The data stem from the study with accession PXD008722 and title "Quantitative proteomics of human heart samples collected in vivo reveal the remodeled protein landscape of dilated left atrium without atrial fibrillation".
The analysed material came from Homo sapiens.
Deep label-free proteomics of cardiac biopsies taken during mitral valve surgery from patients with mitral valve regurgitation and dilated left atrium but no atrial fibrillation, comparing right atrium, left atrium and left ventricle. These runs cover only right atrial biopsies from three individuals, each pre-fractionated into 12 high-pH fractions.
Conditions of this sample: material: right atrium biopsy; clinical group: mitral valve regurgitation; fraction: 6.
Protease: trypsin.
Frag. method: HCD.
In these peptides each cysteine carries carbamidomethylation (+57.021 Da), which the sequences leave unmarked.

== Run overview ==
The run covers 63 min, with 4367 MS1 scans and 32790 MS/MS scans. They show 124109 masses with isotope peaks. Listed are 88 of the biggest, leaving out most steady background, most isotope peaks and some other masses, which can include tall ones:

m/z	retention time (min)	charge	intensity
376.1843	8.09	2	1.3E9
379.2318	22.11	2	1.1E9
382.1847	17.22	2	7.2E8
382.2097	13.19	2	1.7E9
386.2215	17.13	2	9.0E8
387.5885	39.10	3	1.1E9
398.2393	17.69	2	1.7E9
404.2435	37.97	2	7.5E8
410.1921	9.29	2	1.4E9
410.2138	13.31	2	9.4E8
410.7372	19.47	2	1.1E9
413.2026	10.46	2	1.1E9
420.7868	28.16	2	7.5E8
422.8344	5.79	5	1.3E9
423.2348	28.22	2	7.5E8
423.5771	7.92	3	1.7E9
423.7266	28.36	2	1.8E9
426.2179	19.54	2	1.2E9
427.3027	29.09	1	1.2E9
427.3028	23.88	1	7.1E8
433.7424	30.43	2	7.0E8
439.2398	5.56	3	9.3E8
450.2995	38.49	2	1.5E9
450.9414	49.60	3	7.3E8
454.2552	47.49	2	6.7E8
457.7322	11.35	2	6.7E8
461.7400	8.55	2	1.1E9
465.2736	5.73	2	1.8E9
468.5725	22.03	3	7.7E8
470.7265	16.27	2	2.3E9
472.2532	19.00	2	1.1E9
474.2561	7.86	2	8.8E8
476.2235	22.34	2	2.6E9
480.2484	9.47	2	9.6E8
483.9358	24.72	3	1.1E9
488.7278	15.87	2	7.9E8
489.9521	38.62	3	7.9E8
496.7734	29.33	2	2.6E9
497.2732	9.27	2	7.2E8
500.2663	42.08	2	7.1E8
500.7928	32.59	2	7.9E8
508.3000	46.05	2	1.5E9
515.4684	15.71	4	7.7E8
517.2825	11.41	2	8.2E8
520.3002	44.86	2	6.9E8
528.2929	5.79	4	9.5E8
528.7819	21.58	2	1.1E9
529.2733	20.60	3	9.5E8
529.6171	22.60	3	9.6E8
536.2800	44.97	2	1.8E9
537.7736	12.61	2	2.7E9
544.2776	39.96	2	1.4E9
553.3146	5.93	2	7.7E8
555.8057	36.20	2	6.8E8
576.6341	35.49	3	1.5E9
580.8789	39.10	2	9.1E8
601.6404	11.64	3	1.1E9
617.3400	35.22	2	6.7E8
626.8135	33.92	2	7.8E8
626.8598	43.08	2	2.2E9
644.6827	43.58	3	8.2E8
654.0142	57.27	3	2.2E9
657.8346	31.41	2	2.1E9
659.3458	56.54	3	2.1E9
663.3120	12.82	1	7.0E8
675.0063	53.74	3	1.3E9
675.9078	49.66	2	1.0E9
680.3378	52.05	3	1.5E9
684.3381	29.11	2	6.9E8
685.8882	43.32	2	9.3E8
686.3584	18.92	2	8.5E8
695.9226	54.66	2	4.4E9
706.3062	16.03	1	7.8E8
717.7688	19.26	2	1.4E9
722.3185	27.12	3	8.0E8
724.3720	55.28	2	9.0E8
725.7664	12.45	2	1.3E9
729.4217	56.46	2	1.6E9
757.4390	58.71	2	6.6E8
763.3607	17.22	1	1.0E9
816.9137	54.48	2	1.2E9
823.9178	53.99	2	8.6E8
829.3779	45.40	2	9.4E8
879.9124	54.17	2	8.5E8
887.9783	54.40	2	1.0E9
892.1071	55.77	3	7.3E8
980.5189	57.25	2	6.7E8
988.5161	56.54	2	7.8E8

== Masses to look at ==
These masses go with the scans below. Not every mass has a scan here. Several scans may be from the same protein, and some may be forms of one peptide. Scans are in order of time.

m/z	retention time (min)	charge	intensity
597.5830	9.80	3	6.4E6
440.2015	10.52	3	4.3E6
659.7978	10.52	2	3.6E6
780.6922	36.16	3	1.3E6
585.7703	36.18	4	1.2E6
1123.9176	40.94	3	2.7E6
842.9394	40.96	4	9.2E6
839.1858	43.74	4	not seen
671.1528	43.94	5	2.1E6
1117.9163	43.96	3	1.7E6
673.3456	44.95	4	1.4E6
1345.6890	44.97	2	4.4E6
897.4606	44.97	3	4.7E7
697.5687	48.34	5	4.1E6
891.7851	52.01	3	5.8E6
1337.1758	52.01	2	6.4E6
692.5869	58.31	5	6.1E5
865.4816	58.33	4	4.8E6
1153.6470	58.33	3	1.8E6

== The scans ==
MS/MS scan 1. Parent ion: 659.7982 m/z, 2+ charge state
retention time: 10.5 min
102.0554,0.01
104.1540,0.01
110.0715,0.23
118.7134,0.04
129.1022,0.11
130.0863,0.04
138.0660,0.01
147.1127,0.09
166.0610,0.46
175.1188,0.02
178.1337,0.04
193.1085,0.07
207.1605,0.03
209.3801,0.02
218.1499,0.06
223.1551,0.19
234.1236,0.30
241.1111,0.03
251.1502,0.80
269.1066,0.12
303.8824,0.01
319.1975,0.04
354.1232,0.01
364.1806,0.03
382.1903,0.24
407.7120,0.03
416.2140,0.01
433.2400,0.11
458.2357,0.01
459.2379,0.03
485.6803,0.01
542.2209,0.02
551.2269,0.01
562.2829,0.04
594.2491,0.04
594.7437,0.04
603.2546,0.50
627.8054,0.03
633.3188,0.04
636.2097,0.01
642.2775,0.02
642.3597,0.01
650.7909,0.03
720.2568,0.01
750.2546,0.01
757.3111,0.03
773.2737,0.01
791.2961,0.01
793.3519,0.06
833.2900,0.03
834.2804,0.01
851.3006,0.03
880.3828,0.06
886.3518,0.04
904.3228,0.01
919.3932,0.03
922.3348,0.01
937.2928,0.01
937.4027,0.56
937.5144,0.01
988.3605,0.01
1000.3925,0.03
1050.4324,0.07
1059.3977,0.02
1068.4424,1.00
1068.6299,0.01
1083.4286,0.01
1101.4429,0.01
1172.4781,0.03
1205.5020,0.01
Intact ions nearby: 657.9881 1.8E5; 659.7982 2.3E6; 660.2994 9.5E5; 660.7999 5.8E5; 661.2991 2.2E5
Ions assigned:
147.1127: y1
218.1499: y2
319.1975: y3
433.2400: y4
562.2829: y5
633.3188: y6
793.3519: y7
880.3828: y8
937.4027: y9
1068.4424: y10
1205.5020: y11
603.2546: y11^2+
251.1502: b2
382.1903: b3
757.3111: b7
886.3518: b8
1000.3925: b9
1101.4429: b10
551.2269: b10^2+
1172.4781: b11
129.1022: y1-18
130.0863: y1-17
416.2140: y4-17
919.3932: y9-18
1050.4324: y10-18
594.2491: y11-18^2+
594.7437: y11-17^2+
364.1806: b3-18
1083.4286: b10-18
542.2209: b10-18^2+
223.1551: a2
650.7909: parent-18^2+
241.1111: internal-HM-28
269.1066: internal-HM
102.0554: imm(E)
110.0715: imm(H)
Potential peptides:
- IHMGSCAENTAK: 0.99
Source protein: Acetyl-CoA acetyltransferase, mitochondrial (ACAT1, P24752)

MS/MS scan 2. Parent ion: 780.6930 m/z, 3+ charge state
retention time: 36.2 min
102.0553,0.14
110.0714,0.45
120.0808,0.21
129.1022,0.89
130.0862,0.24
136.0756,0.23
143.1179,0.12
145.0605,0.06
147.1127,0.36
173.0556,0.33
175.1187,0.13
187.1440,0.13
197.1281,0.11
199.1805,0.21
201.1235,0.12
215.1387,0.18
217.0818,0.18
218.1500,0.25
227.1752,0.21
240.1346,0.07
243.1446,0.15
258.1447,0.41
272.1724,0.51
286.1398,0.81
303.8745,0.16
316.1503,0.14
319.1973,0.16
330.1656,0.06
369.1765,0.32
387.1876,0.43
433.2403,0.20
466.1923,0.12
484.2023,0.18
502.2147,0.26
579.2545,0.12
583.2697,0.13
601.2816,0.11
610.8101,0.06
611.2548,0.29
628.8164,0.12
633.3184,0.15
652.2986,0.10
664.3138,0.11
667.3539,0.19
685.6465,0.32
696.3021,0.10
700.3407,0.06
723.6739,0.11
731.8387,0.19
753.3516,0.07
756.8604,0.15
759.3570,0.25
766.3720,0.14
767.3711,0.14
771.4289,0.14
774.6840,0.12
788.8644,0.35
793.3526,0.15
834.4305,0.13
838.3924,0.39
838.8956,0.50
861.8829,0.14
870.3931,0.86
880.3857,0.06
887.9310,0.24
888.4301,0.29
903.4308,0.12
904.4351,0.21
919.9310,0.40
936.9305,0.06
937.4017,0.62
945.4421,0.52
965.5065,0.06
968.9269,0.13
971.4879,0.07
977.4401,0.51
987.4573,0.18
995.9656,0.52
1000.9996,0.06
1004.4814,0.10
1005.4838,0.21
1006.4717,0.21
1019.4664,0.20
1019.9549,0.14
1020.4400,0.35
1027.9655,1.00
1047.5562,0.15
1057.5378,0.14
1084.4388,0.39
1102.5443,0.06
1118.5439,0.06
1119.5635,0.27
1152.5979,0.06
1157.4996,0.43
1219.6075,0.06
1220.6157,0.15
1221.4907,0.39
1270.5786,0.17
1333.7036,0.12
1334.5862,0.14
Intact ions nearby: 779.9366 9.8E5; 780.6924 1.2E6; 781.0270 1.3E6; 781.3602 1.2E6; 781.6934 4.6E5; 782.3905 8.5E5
Against scan 1, this peptide measures about 1021.48 Da heavier. The peaks in common include that scan's y1, y2, y3, y4, y6, y7, y8 and y9.
Ions assigned:
147.1127: y1
218.1500: y2
319.1973: y3
433.2403: y4
633.3184: y6
793.3526: y7
880.3857: y8
937.4017: y9
1084.4388: y10
1221.4907: y11
611.2548: y11^2+
1334.5862: y12
731.8387: y13^2+
788.8644: y14^2+
870.3931: y15^2+
919.9310: y16^2+
977.4401: y17^2+
1027.9655: y18^2+
685.6465: y18^3+
173.0556: b2
286.1398: b3
387.1876: b4
502.2147: b5
601.2816: b6
1006.4717: b9
1119.5635: b10
628.8164: b11^2+
129.1022: y1-18
130.0862: y1-17
201.1235: y2-17
1020.4400: y10-64
1157.4996: y11-64
579.2545: y11-64^2+
1270.5786: y12-64
756.8604: y14-64^2+
838.3924: y15-64^2+
861.8829: y15-17^2+
887.9310: y16-64^2+
945.4421: y17-64^2+
968.9269: y17-17^2+
995.9656: y18-64^2+
369.1765: b4-18
484.2023: b5-18
583.2697: b6-18
1102.5443: b10-17
145.0605: a2
258.1447: a3
759.3570: parent-64^3+
774.6840: parent-18^3+
187.1440: internal-LT-28
197.1281: internal-LT-18
215.1387: internal-LT
217.0818: internal-TD
243.1446: internal-NK
316.1503: internal-TDV
330.1656: internal-LTD
102.0553: imm(E)
110.0714: imm(H)
136.0756: imm(Y)
838.8956: y15-64^2+ isotope
888.4301: y16-64^2+ isotope
Potential peptides:
- DGLTDVYNKIHM[Oxidation]GSCAENTAK: 0.99
Source protein: Acetyl-CoA acetyltransferase, mitochondrial (ACAT1, P24752)

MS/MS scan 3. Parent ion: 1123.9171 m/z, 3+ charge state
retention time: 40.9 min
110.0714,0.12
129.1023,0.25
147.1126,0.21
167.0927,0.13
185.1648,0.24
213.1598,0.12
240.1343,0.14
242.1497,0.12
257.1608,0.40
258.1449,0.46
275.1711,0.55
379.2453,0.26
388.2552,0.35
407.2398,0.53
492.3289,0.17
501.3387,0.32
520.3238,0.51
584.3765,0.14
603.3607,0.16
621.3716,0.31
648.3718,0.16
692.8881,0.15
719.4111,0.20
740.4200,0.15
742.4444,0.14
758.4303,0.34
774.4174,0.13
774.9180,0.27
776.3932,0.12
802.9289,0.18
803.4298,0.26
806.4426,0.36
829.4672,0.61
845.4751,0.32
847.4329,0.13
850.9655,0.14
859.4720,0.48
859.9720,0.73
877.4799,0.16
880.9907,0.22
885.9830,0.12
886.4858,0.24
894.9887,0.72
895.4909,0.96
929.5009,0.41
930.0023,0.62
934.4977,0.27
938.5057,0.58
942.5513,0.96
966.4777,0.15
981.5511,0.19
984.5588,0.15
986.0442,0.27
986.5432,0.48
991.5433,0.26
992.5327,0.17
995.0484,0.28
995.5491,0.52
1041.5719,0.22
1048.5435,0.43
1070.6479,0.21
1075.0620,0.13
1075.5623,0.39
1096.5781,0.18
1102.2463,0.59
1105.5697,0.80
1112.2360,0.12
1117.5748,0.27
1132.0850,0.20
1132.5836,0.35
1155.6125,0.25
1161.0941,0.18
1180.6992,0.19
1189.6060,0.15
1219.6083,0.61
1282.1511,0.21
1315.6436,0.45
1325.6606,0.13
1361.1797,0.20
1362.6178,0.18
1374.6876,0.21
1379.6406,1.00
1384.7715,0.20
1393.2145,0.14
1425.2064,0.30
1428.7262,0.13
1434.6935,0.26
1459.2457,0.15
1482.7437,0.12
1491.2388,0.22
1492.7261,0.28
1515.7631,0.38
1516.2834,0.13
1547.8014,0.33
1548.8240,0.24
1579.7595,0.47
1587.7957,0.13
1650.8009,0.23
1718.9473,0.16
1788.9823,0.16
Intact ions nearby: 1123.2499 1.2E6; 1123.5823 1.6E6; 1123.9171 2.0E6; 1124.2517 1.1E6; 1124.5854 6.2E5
Ions assigned:
147.1126: y1
275.1711: y2
388.2552: y3
501.3387: y4
648.3718: y5
719.4111: y6
806.4426: y7
877.4799: y8
934.4977: y9
1048.5435: y11
1105.5697: y12
1219.6083: y13
1379.6406: y14
1492.7261: y15
1579.7595: y16
1650.8009: y17
213.1598: b2
407.2398: b4
520.3238: b5
621.3716: b6
758.4303: b7
829.4672: b8
942.5513: b9
1070.6479: b10
1384.7715: b13
692.8881: b13^2+
774.4174: b14^2+
802.9289: b15^2+
859.4720: b16^2+
1788.9823: b17
894.9887: b17^2+
938.5057: b18^2+
995.0484: b19^2+
1075.0620: b20^2+
1132.0850: b21^2+
129.1023: y1-18
257.1608: y2-18
258.1449: y2-17
584.3765: y5-64
742.4444: y7-64
1041.5719: y12-64
1155.6125: y13-64
1315.6436: y14-64
1362.6178: y14-17
1428.7262: y15-64
1515.7631: y16-64
603.3607: b6-18
740.4200: b7-18
1180.6992: b11-18
850.9655: b16-17^2+
885.9830: b17-18^2+
886.4858: b17-17^2+
929.5009: b18-18^2+
986.0442: b19-18^2+
986.5432: b19-17^2+
185.1648: a2
379.2453: a4
492.3289: a5
1117.5748: parent-17^3+
242.1497: internal-IQ
110.0714: imm(H)
774.9180: b14^2+ isotope
803.4298: b15^2+ isotope
859.9720: b16^2+ isotope
895.4909: b17^2+ isotope
930.0023: b18-18^2+ isotope
995.5491: b19^2+ isotope
1075.5623: b20^2+ isotope
1132.5836: b21^2+ isotope
Potential peptides:
- IVGHLTHALKQGEYGLASICNGGGGASAM[Oxidation]LIQK with an M+2 precursor: 0.99
Source protein: Acetyl-CoA acetyltransferase, mitochondrial (ACAT1, P24752)

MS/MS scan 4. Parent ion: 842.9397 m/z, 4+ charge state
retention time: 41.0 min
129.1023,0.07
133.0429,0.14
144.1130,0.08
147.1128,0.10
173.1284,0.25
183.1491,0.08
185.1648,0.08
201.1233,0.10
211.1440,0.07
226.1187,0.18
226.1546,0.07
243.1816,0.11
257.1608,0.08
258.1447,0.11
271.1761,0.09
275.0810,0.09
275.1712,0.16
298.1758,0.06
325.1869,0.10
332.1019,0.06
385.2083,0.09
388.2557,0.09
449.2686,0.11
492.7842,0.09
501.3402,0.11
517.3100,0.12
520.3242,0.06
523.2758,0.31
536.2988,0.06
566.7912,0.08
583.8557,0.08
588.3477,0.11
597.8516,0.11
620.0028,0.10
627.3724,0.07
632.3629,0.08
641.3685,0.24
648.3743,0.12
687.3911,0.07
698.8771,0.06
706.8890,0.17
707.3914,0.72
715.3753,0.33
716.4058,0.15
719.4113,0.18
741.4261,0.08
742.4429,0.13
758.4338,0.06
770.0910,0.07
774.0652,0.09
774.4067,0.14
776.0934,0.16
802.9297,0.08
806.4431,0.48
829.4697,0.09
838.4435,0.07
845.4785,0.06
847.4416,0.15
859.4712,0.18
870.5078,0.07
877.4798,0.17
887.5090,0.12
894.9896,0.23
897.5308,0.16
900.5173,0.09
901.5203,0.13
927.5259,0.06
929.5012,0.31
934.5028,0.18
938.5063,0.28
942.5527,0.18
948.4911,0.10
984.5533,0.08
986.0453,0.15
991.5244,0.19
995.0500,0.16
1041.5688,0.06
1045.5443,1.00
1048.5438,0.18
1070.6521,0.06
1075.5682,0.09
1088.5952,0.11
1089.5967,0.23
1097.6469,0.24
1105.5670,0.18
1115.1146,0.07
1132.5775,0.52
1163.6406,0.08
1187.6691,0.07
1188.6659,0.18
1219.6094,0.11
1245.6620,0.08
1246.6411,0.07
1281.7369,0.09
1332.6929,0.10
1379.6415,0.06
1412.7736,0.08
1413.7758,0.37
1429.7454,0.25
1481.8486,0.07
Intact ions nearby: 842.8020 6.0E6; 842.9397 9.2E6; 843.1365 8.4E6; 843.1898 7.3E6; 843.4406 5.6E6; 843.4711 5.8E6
Ions assigned:
147.1128: y1
275.1712: y2
388.2557: y3
501.3402: y4
648.3743: y5
719.4113: y6
806.4431: y7
877.4798: y8
934.5028: y9
991.5244: y10
1048.5438: y11
1105.5670: y12
1219.6094: y13
1379.6415: y14
520.3242: b5
758.4338: b7
829.4697: b8
942.5527: b9
1070.6521: b10
802.9297: b15^2+
859.4712: b16^2+
894.9896: b17^2+
938.5063: b18^2+
995.0500: b19^2+
774.0652: b22^3+
129.1023: y1-18
257.1608: y2-18
258.1447: y2-17
742.4429: y7-64
870.5078: y9-64
927.5259: y10-64
984.5533: y11-64
1041.5688: y12-64
929.5012: b18-18^2+
986.0453: b19-18^2+
185.1648: a2
332.1019: internal-CNG
133.0429: imm(C(cam))
774.4067: b22^3+ isotope
Potential peptides:
- IVGHLTHALKQGEYGLASICNGGGGASAM[Oxidation]LIQK with an M+1 precursor: 0.99
Source protein: Acetyl-CoA acetyltransferase, mitochondrial (ACAT1, P24752)

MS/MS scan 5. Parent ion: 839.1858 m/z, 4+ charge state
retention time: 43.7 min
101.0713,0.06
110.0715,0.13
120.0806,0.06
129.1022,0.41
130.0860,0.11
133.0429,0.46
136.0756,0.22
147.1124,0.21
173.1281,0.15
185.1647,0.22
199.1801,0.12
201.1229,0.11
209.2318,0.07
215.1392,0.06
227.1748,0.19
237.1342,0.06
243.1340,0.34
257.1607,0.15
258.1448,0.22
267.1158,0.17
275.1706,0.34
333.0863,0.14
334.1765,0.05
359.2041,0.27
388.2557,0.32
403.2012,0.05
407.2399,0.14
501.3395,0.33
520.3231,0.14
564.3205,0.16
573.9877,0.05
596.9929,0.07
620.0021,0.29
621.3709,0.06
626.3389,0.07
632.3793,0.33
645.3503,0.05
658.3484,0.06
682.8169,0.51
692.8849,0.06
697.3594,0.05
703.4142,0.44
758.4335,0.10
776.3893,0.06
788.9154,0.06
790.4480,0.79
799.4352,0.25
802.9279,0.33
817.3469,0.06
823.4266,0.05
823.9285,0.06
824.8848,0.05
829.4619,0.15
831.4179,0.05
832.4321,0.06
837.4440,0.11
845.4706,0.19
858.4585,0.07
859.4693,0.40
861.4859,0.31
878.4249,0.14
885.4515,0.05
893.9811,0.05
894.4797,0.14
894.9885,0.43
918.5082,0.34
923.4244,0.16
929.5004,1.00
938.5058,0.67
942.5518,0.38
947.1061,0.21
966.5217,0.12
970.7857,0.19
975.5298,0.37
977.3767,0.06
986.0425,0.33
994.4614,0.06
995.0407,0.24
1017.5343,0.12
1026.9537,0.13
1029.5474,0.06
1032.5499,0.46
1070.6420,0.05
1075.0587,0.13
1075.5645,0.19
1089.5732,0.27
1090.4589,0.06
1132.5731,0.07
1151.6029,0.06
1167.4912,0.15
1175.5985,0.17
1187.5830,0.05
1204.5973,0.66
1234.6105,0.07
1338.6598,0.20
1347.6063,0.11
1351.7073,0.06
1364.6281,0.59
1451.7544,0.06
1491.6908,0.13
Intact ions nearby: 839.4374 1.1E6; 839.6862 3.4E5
Ions assigned:
147.1124: y1
275.1706: y2
388.2557: y3
501.3395: y4
632.3793: y5
703.4142: y6
790.4480: y7
861.4859: y8
918.5082: y9
975.5298: y10
1032.5499: y11
1089.5732: y12
1204.5973: y13
1364.6281: y14
682.8169: y14^2+
407.2399: b4
520.3231: b5
621.3709: b6
758.4335: b7
829.4619: b8
942.5518: b9
1070.6420: b10
692.8849: b13^2+
802.9279: b15^2+
859.4693: b16^2+
894.9885: b17^2+
596.9929: b17^3+
938.5058: b18^2+
995.0407: b19^2+
1075.0587: b20^2+
1132.5731: b21^2+
831.4179: b25^3+
129.1022: y1-18
130.0860: y1-17
257.1607: y2-18
258.1448: y2-17
1187.5830: y13-17
1347.6063: y14-17
929.5004: b18-18^2+
986.0425: b19-18^2+
185.1647: a2
173.1281: internal-SI-28
199.1801: internal-LI-28
201.1229: internal-SI
215.1392: internal-LT
227.1748: internal-LI
333.0863: internal-CN[Deamidated]G
334.1765: internal-YGL
403.2012: internal-SAML
101.0713: imm(Q)
110.0715: imm(H)
133.0429: imm(C(cam))
136.0756: imm(Y)
1075.5645: b20^2+ isotope
Potential peptides:
- IVGHLTHALKQGEYGLASICN[Deamidated]GGGGASAMLIQK with an M+1 precursor: 0.90
Source protein: Acetyl-CoA acetyltransferase, mitochondrial (ACAT1, P24752)

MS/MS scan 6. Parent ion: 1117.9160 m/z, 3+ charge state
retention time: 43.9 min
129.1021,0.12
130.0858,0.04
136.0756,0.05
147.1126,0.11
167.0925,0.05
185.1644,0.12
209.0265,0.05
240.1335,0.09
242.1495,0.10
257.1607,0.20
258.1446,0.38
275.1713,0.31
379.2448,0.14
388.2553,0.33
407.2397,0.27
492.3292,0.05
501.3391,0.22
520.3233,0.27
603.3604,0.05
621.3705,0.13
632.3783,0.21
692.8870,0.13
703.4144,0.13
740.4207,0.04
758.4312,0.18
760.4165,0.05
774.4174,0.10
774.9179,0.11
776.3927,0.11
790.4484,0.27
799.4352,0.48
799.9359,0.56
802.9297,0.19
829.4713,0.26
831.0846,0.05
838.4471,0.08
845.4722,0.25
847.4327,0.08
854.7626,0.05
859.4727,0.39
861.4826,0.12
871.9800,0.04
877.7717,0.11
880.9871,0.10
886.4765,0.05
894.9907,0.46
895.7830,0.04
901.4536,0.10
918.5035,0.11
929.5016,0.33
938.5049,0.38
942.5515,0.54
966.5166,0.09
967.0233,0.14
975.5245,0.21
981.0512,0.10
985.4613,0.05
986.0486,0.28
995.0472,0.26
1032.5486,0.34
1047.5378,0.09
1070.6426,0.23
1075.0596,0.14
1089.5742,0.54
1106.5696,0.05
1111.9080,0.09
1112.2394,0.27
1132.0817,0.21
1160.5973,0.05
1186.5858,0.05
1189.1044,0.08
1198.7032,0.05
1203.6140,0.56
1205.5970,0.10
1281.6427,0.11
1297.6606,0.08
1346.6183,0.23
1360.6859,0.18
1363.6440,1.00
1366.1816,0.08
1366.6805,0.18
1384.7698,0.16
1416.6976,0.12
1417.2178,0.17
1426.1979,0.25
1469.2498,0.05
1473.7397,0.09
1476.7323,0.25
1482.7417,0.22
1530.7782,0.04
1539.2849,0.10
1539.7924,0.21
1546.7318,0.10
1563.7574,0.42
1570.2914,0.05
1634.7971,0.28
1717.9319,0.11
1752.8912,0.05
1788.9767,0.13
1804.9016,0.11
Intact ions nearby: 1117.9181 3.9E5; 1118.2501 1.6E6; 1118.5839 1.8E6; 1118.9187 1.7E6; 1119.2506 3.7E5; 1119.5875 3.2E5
Ions assigned:
147.1126: y1
275.1713: y2
388.2553: y3
501.3391: y4
632.3783: y5
703.4144: y6
790.4484: y7
861.4826: y8
918.5035: y9
975.5245: y10
1032.5486: y11
1089.5742: y12
1203.6140: y13
1363.6440: y14
1476.7323: y15
1563.7574: y16
1634.7971: y17
1804.9016: y19
1205.5970: y24^2+
1297.6606: y26^2+
1366.1816: y27^2+
1416.6976: y28^2+
1570.2914: y31^2+
407.2397: b4
520.3233: b5
621.3705: b6
758.4312: b7
829.4713: b8
942.5515: b9
1070.6426: b10
1198.7032: b11
1384.7698: b13
692.8870: b13^2+
774.4174: b14^2+
802.9297: b15^2+
1717.9319: b16
859.4727: b16^2+
1788.9767: b17
894.9907: b17^2+
938.5049: b18^2+
995.0472: b19^2+
1075.0596: b20^2+
1132.0817: b21^2+
1160.5973: b22^2+
1189.1044: b23^2+
1281.6427: b26^2+
1360.6859: b28^2+
1426.1979: b29^2+
1482.7417: b30^2+
1539.2849: b31^2+
129.1021: y1-18
130.0858: y1-17
257.1607: y2-18
258.1446: y2-17
1186.5858: y13-17
1346.6183: y14-17
1546.7318: y16-17
603.3604: b6-18
740.4207: b7-18
886.4765: b17-17^2+
929.5016: b18-18^2+
986.0486: b19-18^2+
1473.7397: b30-18^2+
185.1644: a2
379.2448: a4
492.3292: a5
1111.9080: parent-18^3+
1112.2394: parent-17^3+
242.1495: internal-IQ
136.0756: imm(Y)
774.9179: b14^2+ isotope
1366.6805: y27^2+ isotope
1539.7924: b31^2+ isotope
Potential peptides:
- IVGHLTHALKQGEYGLASICNGGGGASAMLIQK: 0.99
Source protein: Acetyl-CoA acetyltransferase, mitochondrial (ACAT1, P24752)

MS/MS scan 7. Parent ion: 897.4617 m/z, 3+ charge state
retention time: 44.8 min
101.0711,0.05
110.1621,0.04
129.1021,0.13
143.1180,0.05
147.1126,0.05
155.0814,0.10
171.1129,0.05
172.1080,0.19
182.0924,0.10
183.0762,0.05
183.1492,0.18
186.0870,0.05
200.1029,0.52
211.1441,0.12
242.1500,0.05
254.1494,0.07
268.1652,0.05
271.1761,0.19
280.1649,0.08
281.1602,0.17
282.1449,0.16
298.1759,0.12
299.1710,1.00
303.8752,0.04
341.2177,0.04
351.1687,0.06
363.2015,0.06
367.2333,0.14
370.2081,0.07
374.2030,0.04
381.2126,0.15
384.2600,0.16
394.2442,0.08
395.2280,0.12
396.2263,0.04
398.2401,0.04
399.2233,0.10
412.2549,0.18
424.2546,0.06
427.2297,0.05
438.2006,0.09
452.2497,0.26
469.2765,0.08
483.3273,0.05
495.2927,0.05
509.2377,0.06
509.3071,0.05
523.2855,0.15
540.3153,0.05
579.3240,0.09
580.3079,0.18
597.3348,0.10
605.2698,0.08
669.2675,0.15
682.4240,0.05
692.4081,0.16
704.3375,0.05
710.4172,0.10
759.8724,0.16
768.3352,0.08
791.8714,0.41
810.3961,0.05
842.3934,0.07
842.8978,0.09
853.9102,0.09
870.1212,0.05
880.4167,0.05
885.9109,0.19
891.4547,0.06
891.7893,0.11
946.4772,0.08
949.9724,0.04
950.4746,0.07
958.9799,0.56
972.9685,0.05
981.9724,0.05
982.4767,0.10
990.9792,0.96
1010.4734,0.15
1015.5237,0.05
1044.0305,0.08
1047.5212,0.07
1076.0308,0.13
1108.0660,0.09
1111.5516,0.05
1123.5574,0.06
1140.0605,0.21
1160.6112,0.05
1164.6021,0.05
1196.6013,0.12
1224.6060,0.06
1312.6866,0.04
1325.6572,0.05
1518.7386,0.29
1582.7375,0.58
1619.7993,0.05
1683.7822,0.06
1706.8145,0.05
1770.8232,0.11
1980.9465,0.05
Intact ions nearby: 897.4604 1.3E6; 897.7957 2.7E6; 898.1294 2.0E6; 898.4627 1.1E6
Ions assigned:
147.1126: y1
351.1687: y3
438.2006: y4
509.2377: y5
669.2675: y6
768.3352: y7
1010.4734: y9
1123.5574: y10
1224.6060: y11
1325.6572: y12
1582.7375: y14
791.8714: y14^2+
1683.7822: y15
842.3934: y15^2+
1770.8232: y16
885.9109: y16^2+
1980.9465: y18
990.9792: y18^2+
1047.5212: y19^2+
1076.0308: y20^2+
1111.5516: y21^2+
1140.0605: y22^2+
1196.6013: y23^2+
200.1029: b2
299.1710: b3
412.2549: b4
469.2765: b5
540.3153: b6
597.3348: b7
710.4172: b8
129.1021: y1-18
374.2030: y4-64
605.2698: y6-64
704.3375: y7-64
946.4772: y9-64
1160.6112: y11-64
1518.7386: y14-64
759.8724: y14-64^2+
810.3961: y15-64^2+
1706.8145: y16-64
853.9102: y16-64^2+
958.9799: y18-64^2+
981.9724: y18-18^2+
1015.5237: y19-64^2+
1044.0305: y20-64^2+
1108.0660: y22-64^2+
1164.6021: y23-64^2+
182.0924: b2-18
183.0762: b2-17
281.1602: b3-18
282.1449: b3-17
394.2442: b4-18
395.2280: b4-17
452.2497: b5-17
523.2855: b6-17
579.3240: b7-18
580.3079: b7-17
692.4081: b8-18
101.0711: a1
172.1080: a2
271.1761: a3
384.2600: a4
682.4240: a8
891.4547: parent-18^3+
891.7893: parent-17^3+
143.1180: internal-AV-28
171.1129: internal-AV
183.1492: internal-LP-28
186.0870: internal-GAG
211.1441: internal-LP
242.1500: internal-LGA
268.1652: internal-GLP
280.1649: internal-PIS-18
298.1759: internal-PIS
341.2177: internal-AVLG
399.2233: internal-PIST
842.8978: y15^2+ isotope
982.4767: y18-18^2+ isotope
Potential peptides:
- QAVLGAGLPISTPCTTINKVCASGM[Oxidation]K: 0.99
Source protein: Acetyl-CoA acetyltransferase, mitochondrial (ACAT1, P24752)

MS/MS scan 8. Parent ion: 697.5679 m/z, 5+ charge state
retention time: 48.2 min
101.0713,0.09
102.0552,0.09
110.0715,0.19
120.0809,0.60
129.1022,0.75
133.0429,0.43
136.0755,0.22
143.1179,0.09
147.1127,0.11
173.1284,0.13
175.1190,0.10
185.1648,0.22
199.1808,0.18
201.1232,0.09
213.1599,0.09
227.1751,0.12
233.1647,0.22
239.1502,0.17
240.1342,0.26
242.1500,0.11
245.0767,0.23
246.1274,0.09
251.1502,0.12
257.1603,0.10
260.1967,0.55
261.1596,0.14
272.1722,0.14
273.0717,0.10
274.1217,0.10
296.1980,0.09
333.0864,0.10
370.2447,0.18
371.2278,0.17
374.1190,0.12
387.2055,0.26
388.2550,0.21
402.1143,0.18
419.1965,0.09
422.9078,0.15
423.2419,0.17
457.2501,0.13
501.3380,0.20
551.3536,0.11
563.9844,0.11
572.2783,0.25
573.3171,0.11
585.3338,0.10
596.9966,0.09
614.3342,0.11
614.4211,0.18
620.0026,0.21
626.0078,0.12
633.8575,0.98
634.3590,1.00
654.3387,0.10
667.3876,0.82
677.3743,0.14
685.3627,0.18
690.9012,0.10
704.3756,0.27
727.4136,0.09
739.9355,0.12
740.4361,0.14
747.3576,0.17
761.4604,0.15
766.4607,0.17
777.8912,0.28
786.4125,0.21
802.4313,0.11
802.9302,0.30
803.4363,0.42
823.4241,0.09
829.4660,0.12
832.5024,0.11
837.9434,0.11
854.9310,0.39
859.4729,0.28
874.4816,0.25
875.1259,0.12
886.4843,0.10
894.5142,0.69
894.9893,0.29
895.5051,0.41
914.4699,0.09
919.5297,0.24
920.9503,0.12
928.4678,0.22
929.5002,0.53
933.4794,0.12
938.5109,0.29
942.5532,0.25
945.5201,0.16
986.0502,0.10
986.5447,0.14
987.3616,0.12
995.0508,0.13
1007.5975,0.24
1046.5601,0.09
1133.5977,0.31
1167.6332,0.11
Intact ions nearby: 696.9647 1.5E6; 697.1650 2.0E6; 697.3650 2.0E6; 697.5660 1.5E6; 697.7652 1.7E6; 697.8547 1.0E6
Ions assigned:
260.1967: y2
388.2550: y3
501.3380: y4
614.4211: y5
761.4604: y6
832.5024: y7
919.5297: y8
747.3576: y15^2+
213.1599: b2
829.4660: b8
942.5532: b9
802.9302: b15^2+
859.4729: b16^2+
573.3171: b16^3+
894.9893: b17^2+
596.9966: b17^3+
938.5109: b18^2+
626.0078: b18^3+
995.0508: b19^2+
370.2447: y3-18
371.2278: y3-17
886.4843: b17-17^2+
929.5002: b18-18^2+
986.0502: b19-18^2+
986.5447: b19-17^2+
185.1648: a2
242.1500: internal-GLA
333.0864: internal-CN[Deamidated]G
419.1965: internal-SAM[Oxidation]L
101.0713: imm(Q)
102.0552: imm(E)
110.0715: imm(H)
133.0429: imm(C(cam))
136.0755: imm(Y)
803.4363: b15^2+ isotope
Potential peptides:
- IVGHLTHALKQGEYGLASICN[Deamidated]GGGGASAM[Oxidation]LIQKL with an M+2 precursor: 0.85
Source protein: Acetyl-CoA acetyltransferase, mitochondrial (ACAT1, P24752)

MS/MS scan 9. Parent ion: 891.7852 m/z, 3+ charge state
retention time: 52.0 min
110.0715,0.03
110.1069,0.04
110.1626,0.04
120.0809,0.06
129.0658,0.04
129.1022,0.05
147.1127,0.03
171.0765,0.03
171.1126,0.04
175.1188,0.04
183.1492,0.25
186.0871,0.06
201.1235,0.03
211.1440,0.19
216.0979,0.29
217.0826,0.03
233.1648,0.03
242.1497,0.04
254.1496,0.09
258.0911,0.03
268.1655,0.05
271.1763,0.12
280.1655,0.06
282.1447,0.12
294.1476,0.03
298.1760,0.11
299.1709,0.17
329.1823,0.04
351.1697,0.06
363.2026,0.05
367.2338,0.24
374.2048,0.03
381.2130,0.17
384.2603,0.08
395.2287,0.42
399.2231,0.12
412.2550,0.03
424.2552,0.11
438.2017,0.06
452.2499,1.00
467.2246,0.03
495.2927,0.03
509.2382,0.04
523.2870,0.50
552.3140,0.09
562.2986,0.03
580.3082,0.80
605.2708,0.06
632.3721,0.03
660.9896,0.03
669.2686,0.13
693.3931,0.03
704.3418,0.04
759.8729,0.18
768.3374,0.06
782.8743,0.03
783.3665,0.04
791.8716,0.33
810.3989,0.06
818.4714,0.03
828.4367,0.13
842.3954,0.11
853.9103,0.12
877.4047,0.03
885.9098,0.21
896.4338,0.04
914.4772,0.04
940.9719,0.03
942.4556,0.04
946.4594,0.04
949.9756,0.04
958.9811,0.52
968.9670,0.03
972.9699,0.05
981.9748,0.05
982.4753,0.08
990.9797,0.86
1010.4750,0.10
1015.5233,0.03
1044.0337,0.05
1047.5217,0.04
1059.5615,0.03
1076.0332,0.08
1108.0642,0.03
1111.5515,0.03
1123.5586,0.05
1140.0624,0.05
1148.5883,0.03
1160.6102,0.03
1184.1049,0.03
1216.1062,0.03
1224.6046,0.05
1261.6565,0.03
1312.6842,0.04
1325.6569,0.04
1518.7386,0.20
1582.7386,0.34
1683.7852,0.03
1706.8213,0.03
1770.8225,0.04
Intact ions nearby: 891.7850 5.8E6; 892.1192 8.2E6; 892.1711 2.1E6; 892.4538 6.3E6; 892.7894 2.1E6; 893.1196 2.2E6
Relative to scan 7, this peptide measures about 17.03 Da lighter. Recurring here: scan 7's y15^2+, y16, y16^2+, y18^2+, y19^2+, y20^2+, y21^2+ and y22^2+. Moved by the same mass: scan 7's b3 to 282.1447, b4 to 395.2287, b5 to 452.2499, b6 to 523.2870, b7 to 580.3082.
Ions assigned:
147.1127: y1
294.1476: y2
351.1697: y3
438.2017: y4
509.2382: y5
669.2686: y6
768.3374: y7
896.4338: y8
1010.4750: y9
1123.5586: y10
1224.6046: y11
1325.6569: y12
1582.7386: y14
791.8716: y14^2+
1683.7852: y15
842.3954: y15^2+
1770.8225: y16
885.9098: y16^2+
942.4556: y17^2+
990.9797: y18^2+
1047.5217: y19^2+
1076.0332: y20^2+
1111.5515: y21^2+
1140.0624: y22^2+
282.1447: b3
395.2287: b4
452.2499: b5
523.2870: b6
580.3082: b7
693.3931: b8
129.1022: y1-18
374.2048: y4-64
605.2708: y6-64
704.3418: y7-64
1059.5615: y10-64
1160.6102: y11-64
1261.6565: y12-64
1518.7386: y14-64
759.8729: y14-64^2+
782.8743: y14-18^2+
783.3665: y14-17^2+
810.3989: y15-64^2+
1706.8213: y16-64
853.9103: y16-64^2+
877.4047: y16-17^2+
958.9811: y18-64^2+
981.9748: y18-18^2+
982.4753: y18-17^2+
1015.5233: y19-64^2+
1044.0337: y20-64^2+
1108.0642: y22-64^2+
562.2986: b7-18
254.1496: a3
367.2338: a4
424.2552: a5
495.2927: a6
552.3140: a7
129.0658: internal-GA
171.1126: internal-AV
183.1492: internal-LP-28
186.0871: internal-GAG
201.1235: internal-IS
211.1440: internal-LP
216.0979: internal-ASG
242.1497: internal-LGA
258.0911: internal-PC
268.1655: internal-GLP
280.1655: internal-PIS-18
298.1760: internal-PIS
299.1709: internal-LGAG
329.1823: internal-TIN
399.2231: internal-PIST
Potential peptides:
- [Gln->pyro-Glu]-QAVLGAGLPISTPCTTINKVCASGM[Oxidation]K: 0.99
Source protein: Acetyl-CoA acetyltransferase, mitochondrial (ACAT1, P24752)

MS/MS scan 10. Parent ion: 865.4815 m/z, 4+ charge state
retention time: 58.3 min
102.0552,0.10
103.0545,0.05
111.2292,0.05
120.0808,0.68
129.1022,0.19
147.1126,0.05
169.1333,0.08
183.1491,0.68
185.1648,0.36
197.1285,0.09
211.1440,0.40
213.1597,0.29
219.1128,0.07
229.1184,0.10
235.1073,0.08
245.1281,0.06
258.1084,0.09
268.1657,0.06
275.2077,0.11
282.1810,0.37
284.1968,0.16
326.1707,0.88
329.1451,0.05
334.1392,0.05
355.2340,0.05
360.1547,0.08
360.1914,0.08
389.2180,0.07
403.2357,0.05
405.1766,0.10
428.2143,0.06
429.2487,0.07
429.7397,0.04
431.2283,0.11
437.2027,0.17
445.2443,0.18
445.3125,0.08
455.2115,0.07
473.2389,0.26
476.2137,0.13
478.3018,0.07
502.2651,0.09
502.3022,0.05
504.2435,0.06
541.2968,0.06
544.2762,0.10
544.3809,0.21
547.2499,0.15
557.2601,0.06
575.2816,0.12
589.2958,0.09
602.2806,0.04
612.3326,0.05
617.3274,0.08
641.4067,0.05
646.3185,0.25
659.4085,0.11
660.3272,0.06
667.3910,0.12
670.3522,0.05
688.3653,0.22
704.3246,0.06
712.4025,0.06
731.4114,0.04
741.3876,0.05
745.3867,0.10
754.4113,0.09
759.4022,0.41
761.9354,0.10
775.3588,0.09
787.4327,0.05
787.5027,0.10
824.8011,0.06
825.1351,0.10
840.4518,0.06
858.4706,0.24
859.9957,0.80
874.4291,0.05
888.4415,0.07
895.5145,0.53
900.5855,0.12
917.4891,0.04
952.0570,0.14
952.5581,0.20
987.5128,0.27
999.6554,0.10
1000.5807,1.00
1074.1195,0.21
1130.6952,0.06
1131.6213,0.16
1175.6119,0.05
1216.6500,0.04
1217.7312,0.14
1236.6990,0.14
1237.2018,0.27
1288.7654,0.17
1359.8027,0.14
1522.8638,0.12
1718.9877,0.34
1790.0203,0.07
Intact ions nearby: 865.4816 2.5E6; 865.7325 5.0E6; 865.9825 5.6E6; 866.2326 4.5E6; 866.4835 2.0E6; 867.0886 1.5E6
Ions assigned:
147.1126: y1
275.2077: y2
445.3125: y4
544.3809: y5
659.4085: y6
787.5027: y7
900.5855: y8
999.6554: y9
1130.6952: y10
1217.7312: y11
1288.7654: y12
1359.8027: y13
1522.8638: y14
761.9354: y14^2+
1718.9877: y16
859.9957: y16^2+
1790.0203: y17
895.5145: y17^2+
952.0570: y18^2+
1000.5807: y19^2+
667.3910: y19^3+
1074.1195: y20^2+
1131.6213: y21^2+
1236.6990: y23^2+
824.8011: y23^3+
213.1597: b2
284.1968: b3
502.3022: b5
617.3274: b6
688.3653: b7
759.4022: b8
858.4706: b9
987.5128: b10
129.1022: y1-18
670.3522: b7-18
741.3876: b8-18
185.1648: a2
731.4114: a8
169.1333: internal-PV-28
183.1491: internal-PI-28
197.1285: internal-PV
211.1440: internal-PI
219.1128: internal-AF
229.1184: internal-VE
235.1073: internal-YA
245.1281: internal-FP
258.1084: internal-ADA
268.1657: internal-APV
282.1810: internal-PIA
326.1707: internal-VEP
329.1451: internal-ADAA
334.1392: internal-FAD
360.1547: internal-DFP
360.1914: internal-PVY
389.2180: internal-VAFA
405.1766: internal-AFAD
429.2487: internal-FPIA
431.2283: internal-APVY
455.2115: internal-EPID
473.2389: internal-PIDF
478.3018: internal-PIAPV
502.2651: internal-PVYAA
589.2958: internal-PVYAAS
102.0552: imm(E)
120.0808: imm(F)
825.1351: y23^3+ isotope
952.5581: y18^2+ isotope
1237.2018: y23^2+ isotope
Potential peptides:
- IVAFADAAVEPIDFPIAPVYAASMVLKDVGLKK: 0.99
Source protein: Acetyl-CoA acetyltransferase, mitochondrial (ACAT1, P24752)

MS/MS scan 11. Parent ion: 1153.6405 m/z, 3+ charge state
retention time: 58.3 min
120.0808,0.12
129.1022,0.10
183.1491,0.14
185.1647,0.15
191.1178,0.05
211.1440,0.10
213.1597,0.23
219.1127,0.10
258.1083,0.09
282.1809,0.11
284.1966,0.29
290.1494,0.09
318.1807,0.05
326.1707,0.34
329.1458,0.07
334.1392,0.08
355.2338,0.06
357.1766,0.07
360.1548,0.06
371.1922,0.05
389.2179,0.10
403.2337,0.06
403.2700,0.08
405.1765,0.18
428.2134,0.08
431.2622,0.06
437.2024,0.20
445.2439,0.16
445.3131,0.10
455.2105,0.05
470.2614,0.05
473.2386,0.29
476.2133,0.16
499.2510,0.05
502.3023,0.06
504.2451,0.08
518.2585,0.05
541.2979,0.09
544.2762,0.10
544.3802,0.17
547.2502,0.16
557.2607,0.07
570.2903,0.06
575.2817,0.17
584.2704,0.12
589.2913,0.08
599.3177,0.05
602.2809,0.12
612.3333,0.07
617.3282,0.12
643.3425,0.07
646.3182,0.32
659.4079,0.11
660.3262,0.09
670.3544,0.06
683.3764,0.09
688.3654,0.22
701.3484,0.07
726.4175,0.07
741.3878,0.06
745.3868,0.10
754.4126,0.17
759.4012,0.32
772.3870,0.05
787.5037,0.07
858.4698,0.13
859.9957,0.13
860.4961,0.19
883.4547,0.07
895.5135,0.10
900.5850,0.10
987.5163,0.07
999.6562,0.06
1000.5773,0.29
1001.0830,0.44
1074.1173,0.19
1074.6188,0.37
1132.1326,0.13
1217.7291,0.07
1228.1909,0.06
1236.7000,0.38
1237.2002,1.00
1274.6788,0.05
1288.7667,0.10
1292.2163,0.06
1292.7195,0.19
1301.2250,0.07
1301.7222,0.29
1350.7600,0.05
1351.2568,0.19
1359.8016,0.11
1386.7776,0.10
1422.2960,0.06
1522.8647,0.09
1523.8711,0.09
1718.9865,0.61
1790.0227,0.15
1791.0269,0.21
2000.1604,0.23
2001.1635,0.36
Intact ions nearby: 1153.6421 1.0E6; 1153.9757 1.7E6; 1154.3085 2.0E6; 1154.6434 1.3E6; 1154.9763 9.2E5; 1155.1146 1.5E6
Same neutral mass as scan 10, at another charge and at about the same time. Recurring here: scan 10's y14, y16, y16^2+, y17, y17^2+, y19^2+, y20^2+ and y23^2+.
Ions assigned:
445.3131: y4
544.3802: y5
659.4079: y6
787.5037: y7
900.5850: y8
999.6562: y9
1217.7291: y11
1288.7667: y12
1359.8016: y13
1522.8647: y14
1718.9865: y16
859.9957: y16^2+
1790.0227: y17
895.5135: y17^2+
2000.1604: y19
1000.5773: y19^2+
1074.1173: y20^2+
1236.7000: y23^2+
1301.2250: y24^2+
1350.7600: y25^2+
213.1597: b2
284.1966: b3
431.2622: b4
502.3023: b5
617.3282: b6
688.3654: b7
759.4012: b8
858.4698: b9
987.5163: b10
129.1022: y1-18
1228.1909: y23-17^2+
1292.2163: y24-18^2+
599.3177: b6-18
670.3544: b7-18
741.3878: b8-18
185.1647: a2
403.2700: a4
258.1083: internal-ADA
282.1809: internal-PIA
290.1494: internal-AFA
318.1807: internal-VAF
326.1707: internal-VEP
329.1458: internal-ADAA
334.1392: internal-FAD
357.1766: internal-DAAV
360.1548: internal-DFP
371.1922: internal-AAVE
389.2179: internal-VAFA
405.1765: internal-AFAD
455.2105: internal-EPID
473.2386: internal-PIDF
570.2903: internal-PIDFP
683.3764: internal-PIDFPI
120.0808: imm(F)
860.4961: y16^2+ isotope
1001.0830: y19^2+ isotope
1074.6188: y20^2+ isotope
1237.2002: y23^2+ isotope
1523.8711: y14 isotope
1791.0269: y17 isotope
2001.1635: y19 isotope
Potential peptides:
- IVAFADAAVEPIDFPIAPVYAASMVLKDVGLKK: 0.99
Source protein: Acetyl-CoA acetyltransferase, mitochondrial (ACAT1, P24752)

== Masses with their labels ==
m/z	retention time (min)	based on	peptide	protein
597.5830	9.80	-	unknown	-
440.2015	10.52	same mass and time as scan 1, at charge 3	IHMGSCAENTAK	ACAT1
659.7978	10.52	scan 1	IHMGSCAENTAK	ACAT1
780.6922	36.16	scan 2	DGLTDVYNKIHM[Oxidation]GSCAENTAK	ACAT1
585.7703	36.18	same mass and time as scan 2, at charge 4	DGLTDVYNKIHM[Oxidation]GSCAENTAK	ACAT1
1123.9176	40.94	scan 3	IVGHLTHALKQGEYGLASICNGGGGASAM[Oxidation]LIQK with an M+2 precursor	ACAT1
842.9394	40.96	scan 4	IVGHLTHALKQGEYGLASICNGGGGASAM[Oxidation]LIQK with an M+1 precursor	ACAT1
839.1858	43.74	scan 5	IVGHLTHALKQGEYGLASICN[Deamidated]GGGGASAMLIQK with an M+1 precursor	ACAT1
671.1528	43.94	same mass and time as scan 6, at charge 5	IVGHLTHALKQGEYGLASICNGGGGASAMLIQK	ACAT1
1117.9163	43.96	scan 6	IVGHLTHALKQGEYGLASICNGGGGASAMLIQK	ACAT1
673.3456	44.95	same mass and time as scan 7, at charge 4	QAVLGAGLPISTPCTTINKVCASGM[Oxidation]K	ACAT1
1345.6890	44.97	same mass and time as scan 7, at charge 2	QAVLGAGLPISTPCTTINKVCASGM[Oxidation]K	ACAT1
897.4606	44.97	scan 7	QAVLGAGLPISTPCTTINKVCASGM[Oxidation]K	ACAT1
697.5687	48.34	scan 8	IVGHLTHALKQGEYGLASICN[Deamidated]GGGGASAM[Oxidation]LIQKL with an M+2 precursor	ACAT1
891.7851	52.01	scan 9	[Gln->pyro-Glu]-QAVLGAGLPISTPCTTINKVCASGM[Oxidation]K	ACAT1
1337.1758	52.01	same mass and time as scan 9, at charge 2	[Gln->pyro-Glu]-QAVLGAGLPISTPCTTINKVCASGM[Oxidation]K	ACAT1
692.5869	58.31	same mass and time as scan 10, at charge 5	IVAFADAAVEPIDFPIAPVYAASMVLKDVGLKK	ACAT1
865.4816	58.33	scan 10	IVAFADAAVEPIDFPIAPVYAASMVLKDVGLKK	ACAT1
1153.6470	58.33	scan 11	IVAFADAAVEPIDFPIAPVYAASMVLKDVGLKK	ACAT1

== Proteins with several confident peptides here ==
- Scans 1, 2, 3, 4, 5, 6, 7, 8, 9, 10 and 11: 6 peptides of Acetyl-CoA acetyltransferase, mitochondrial (ACAT1, P24752). These scans cover residues 106-131, 182-202, 312-344 and 394-427 of its 427 residues.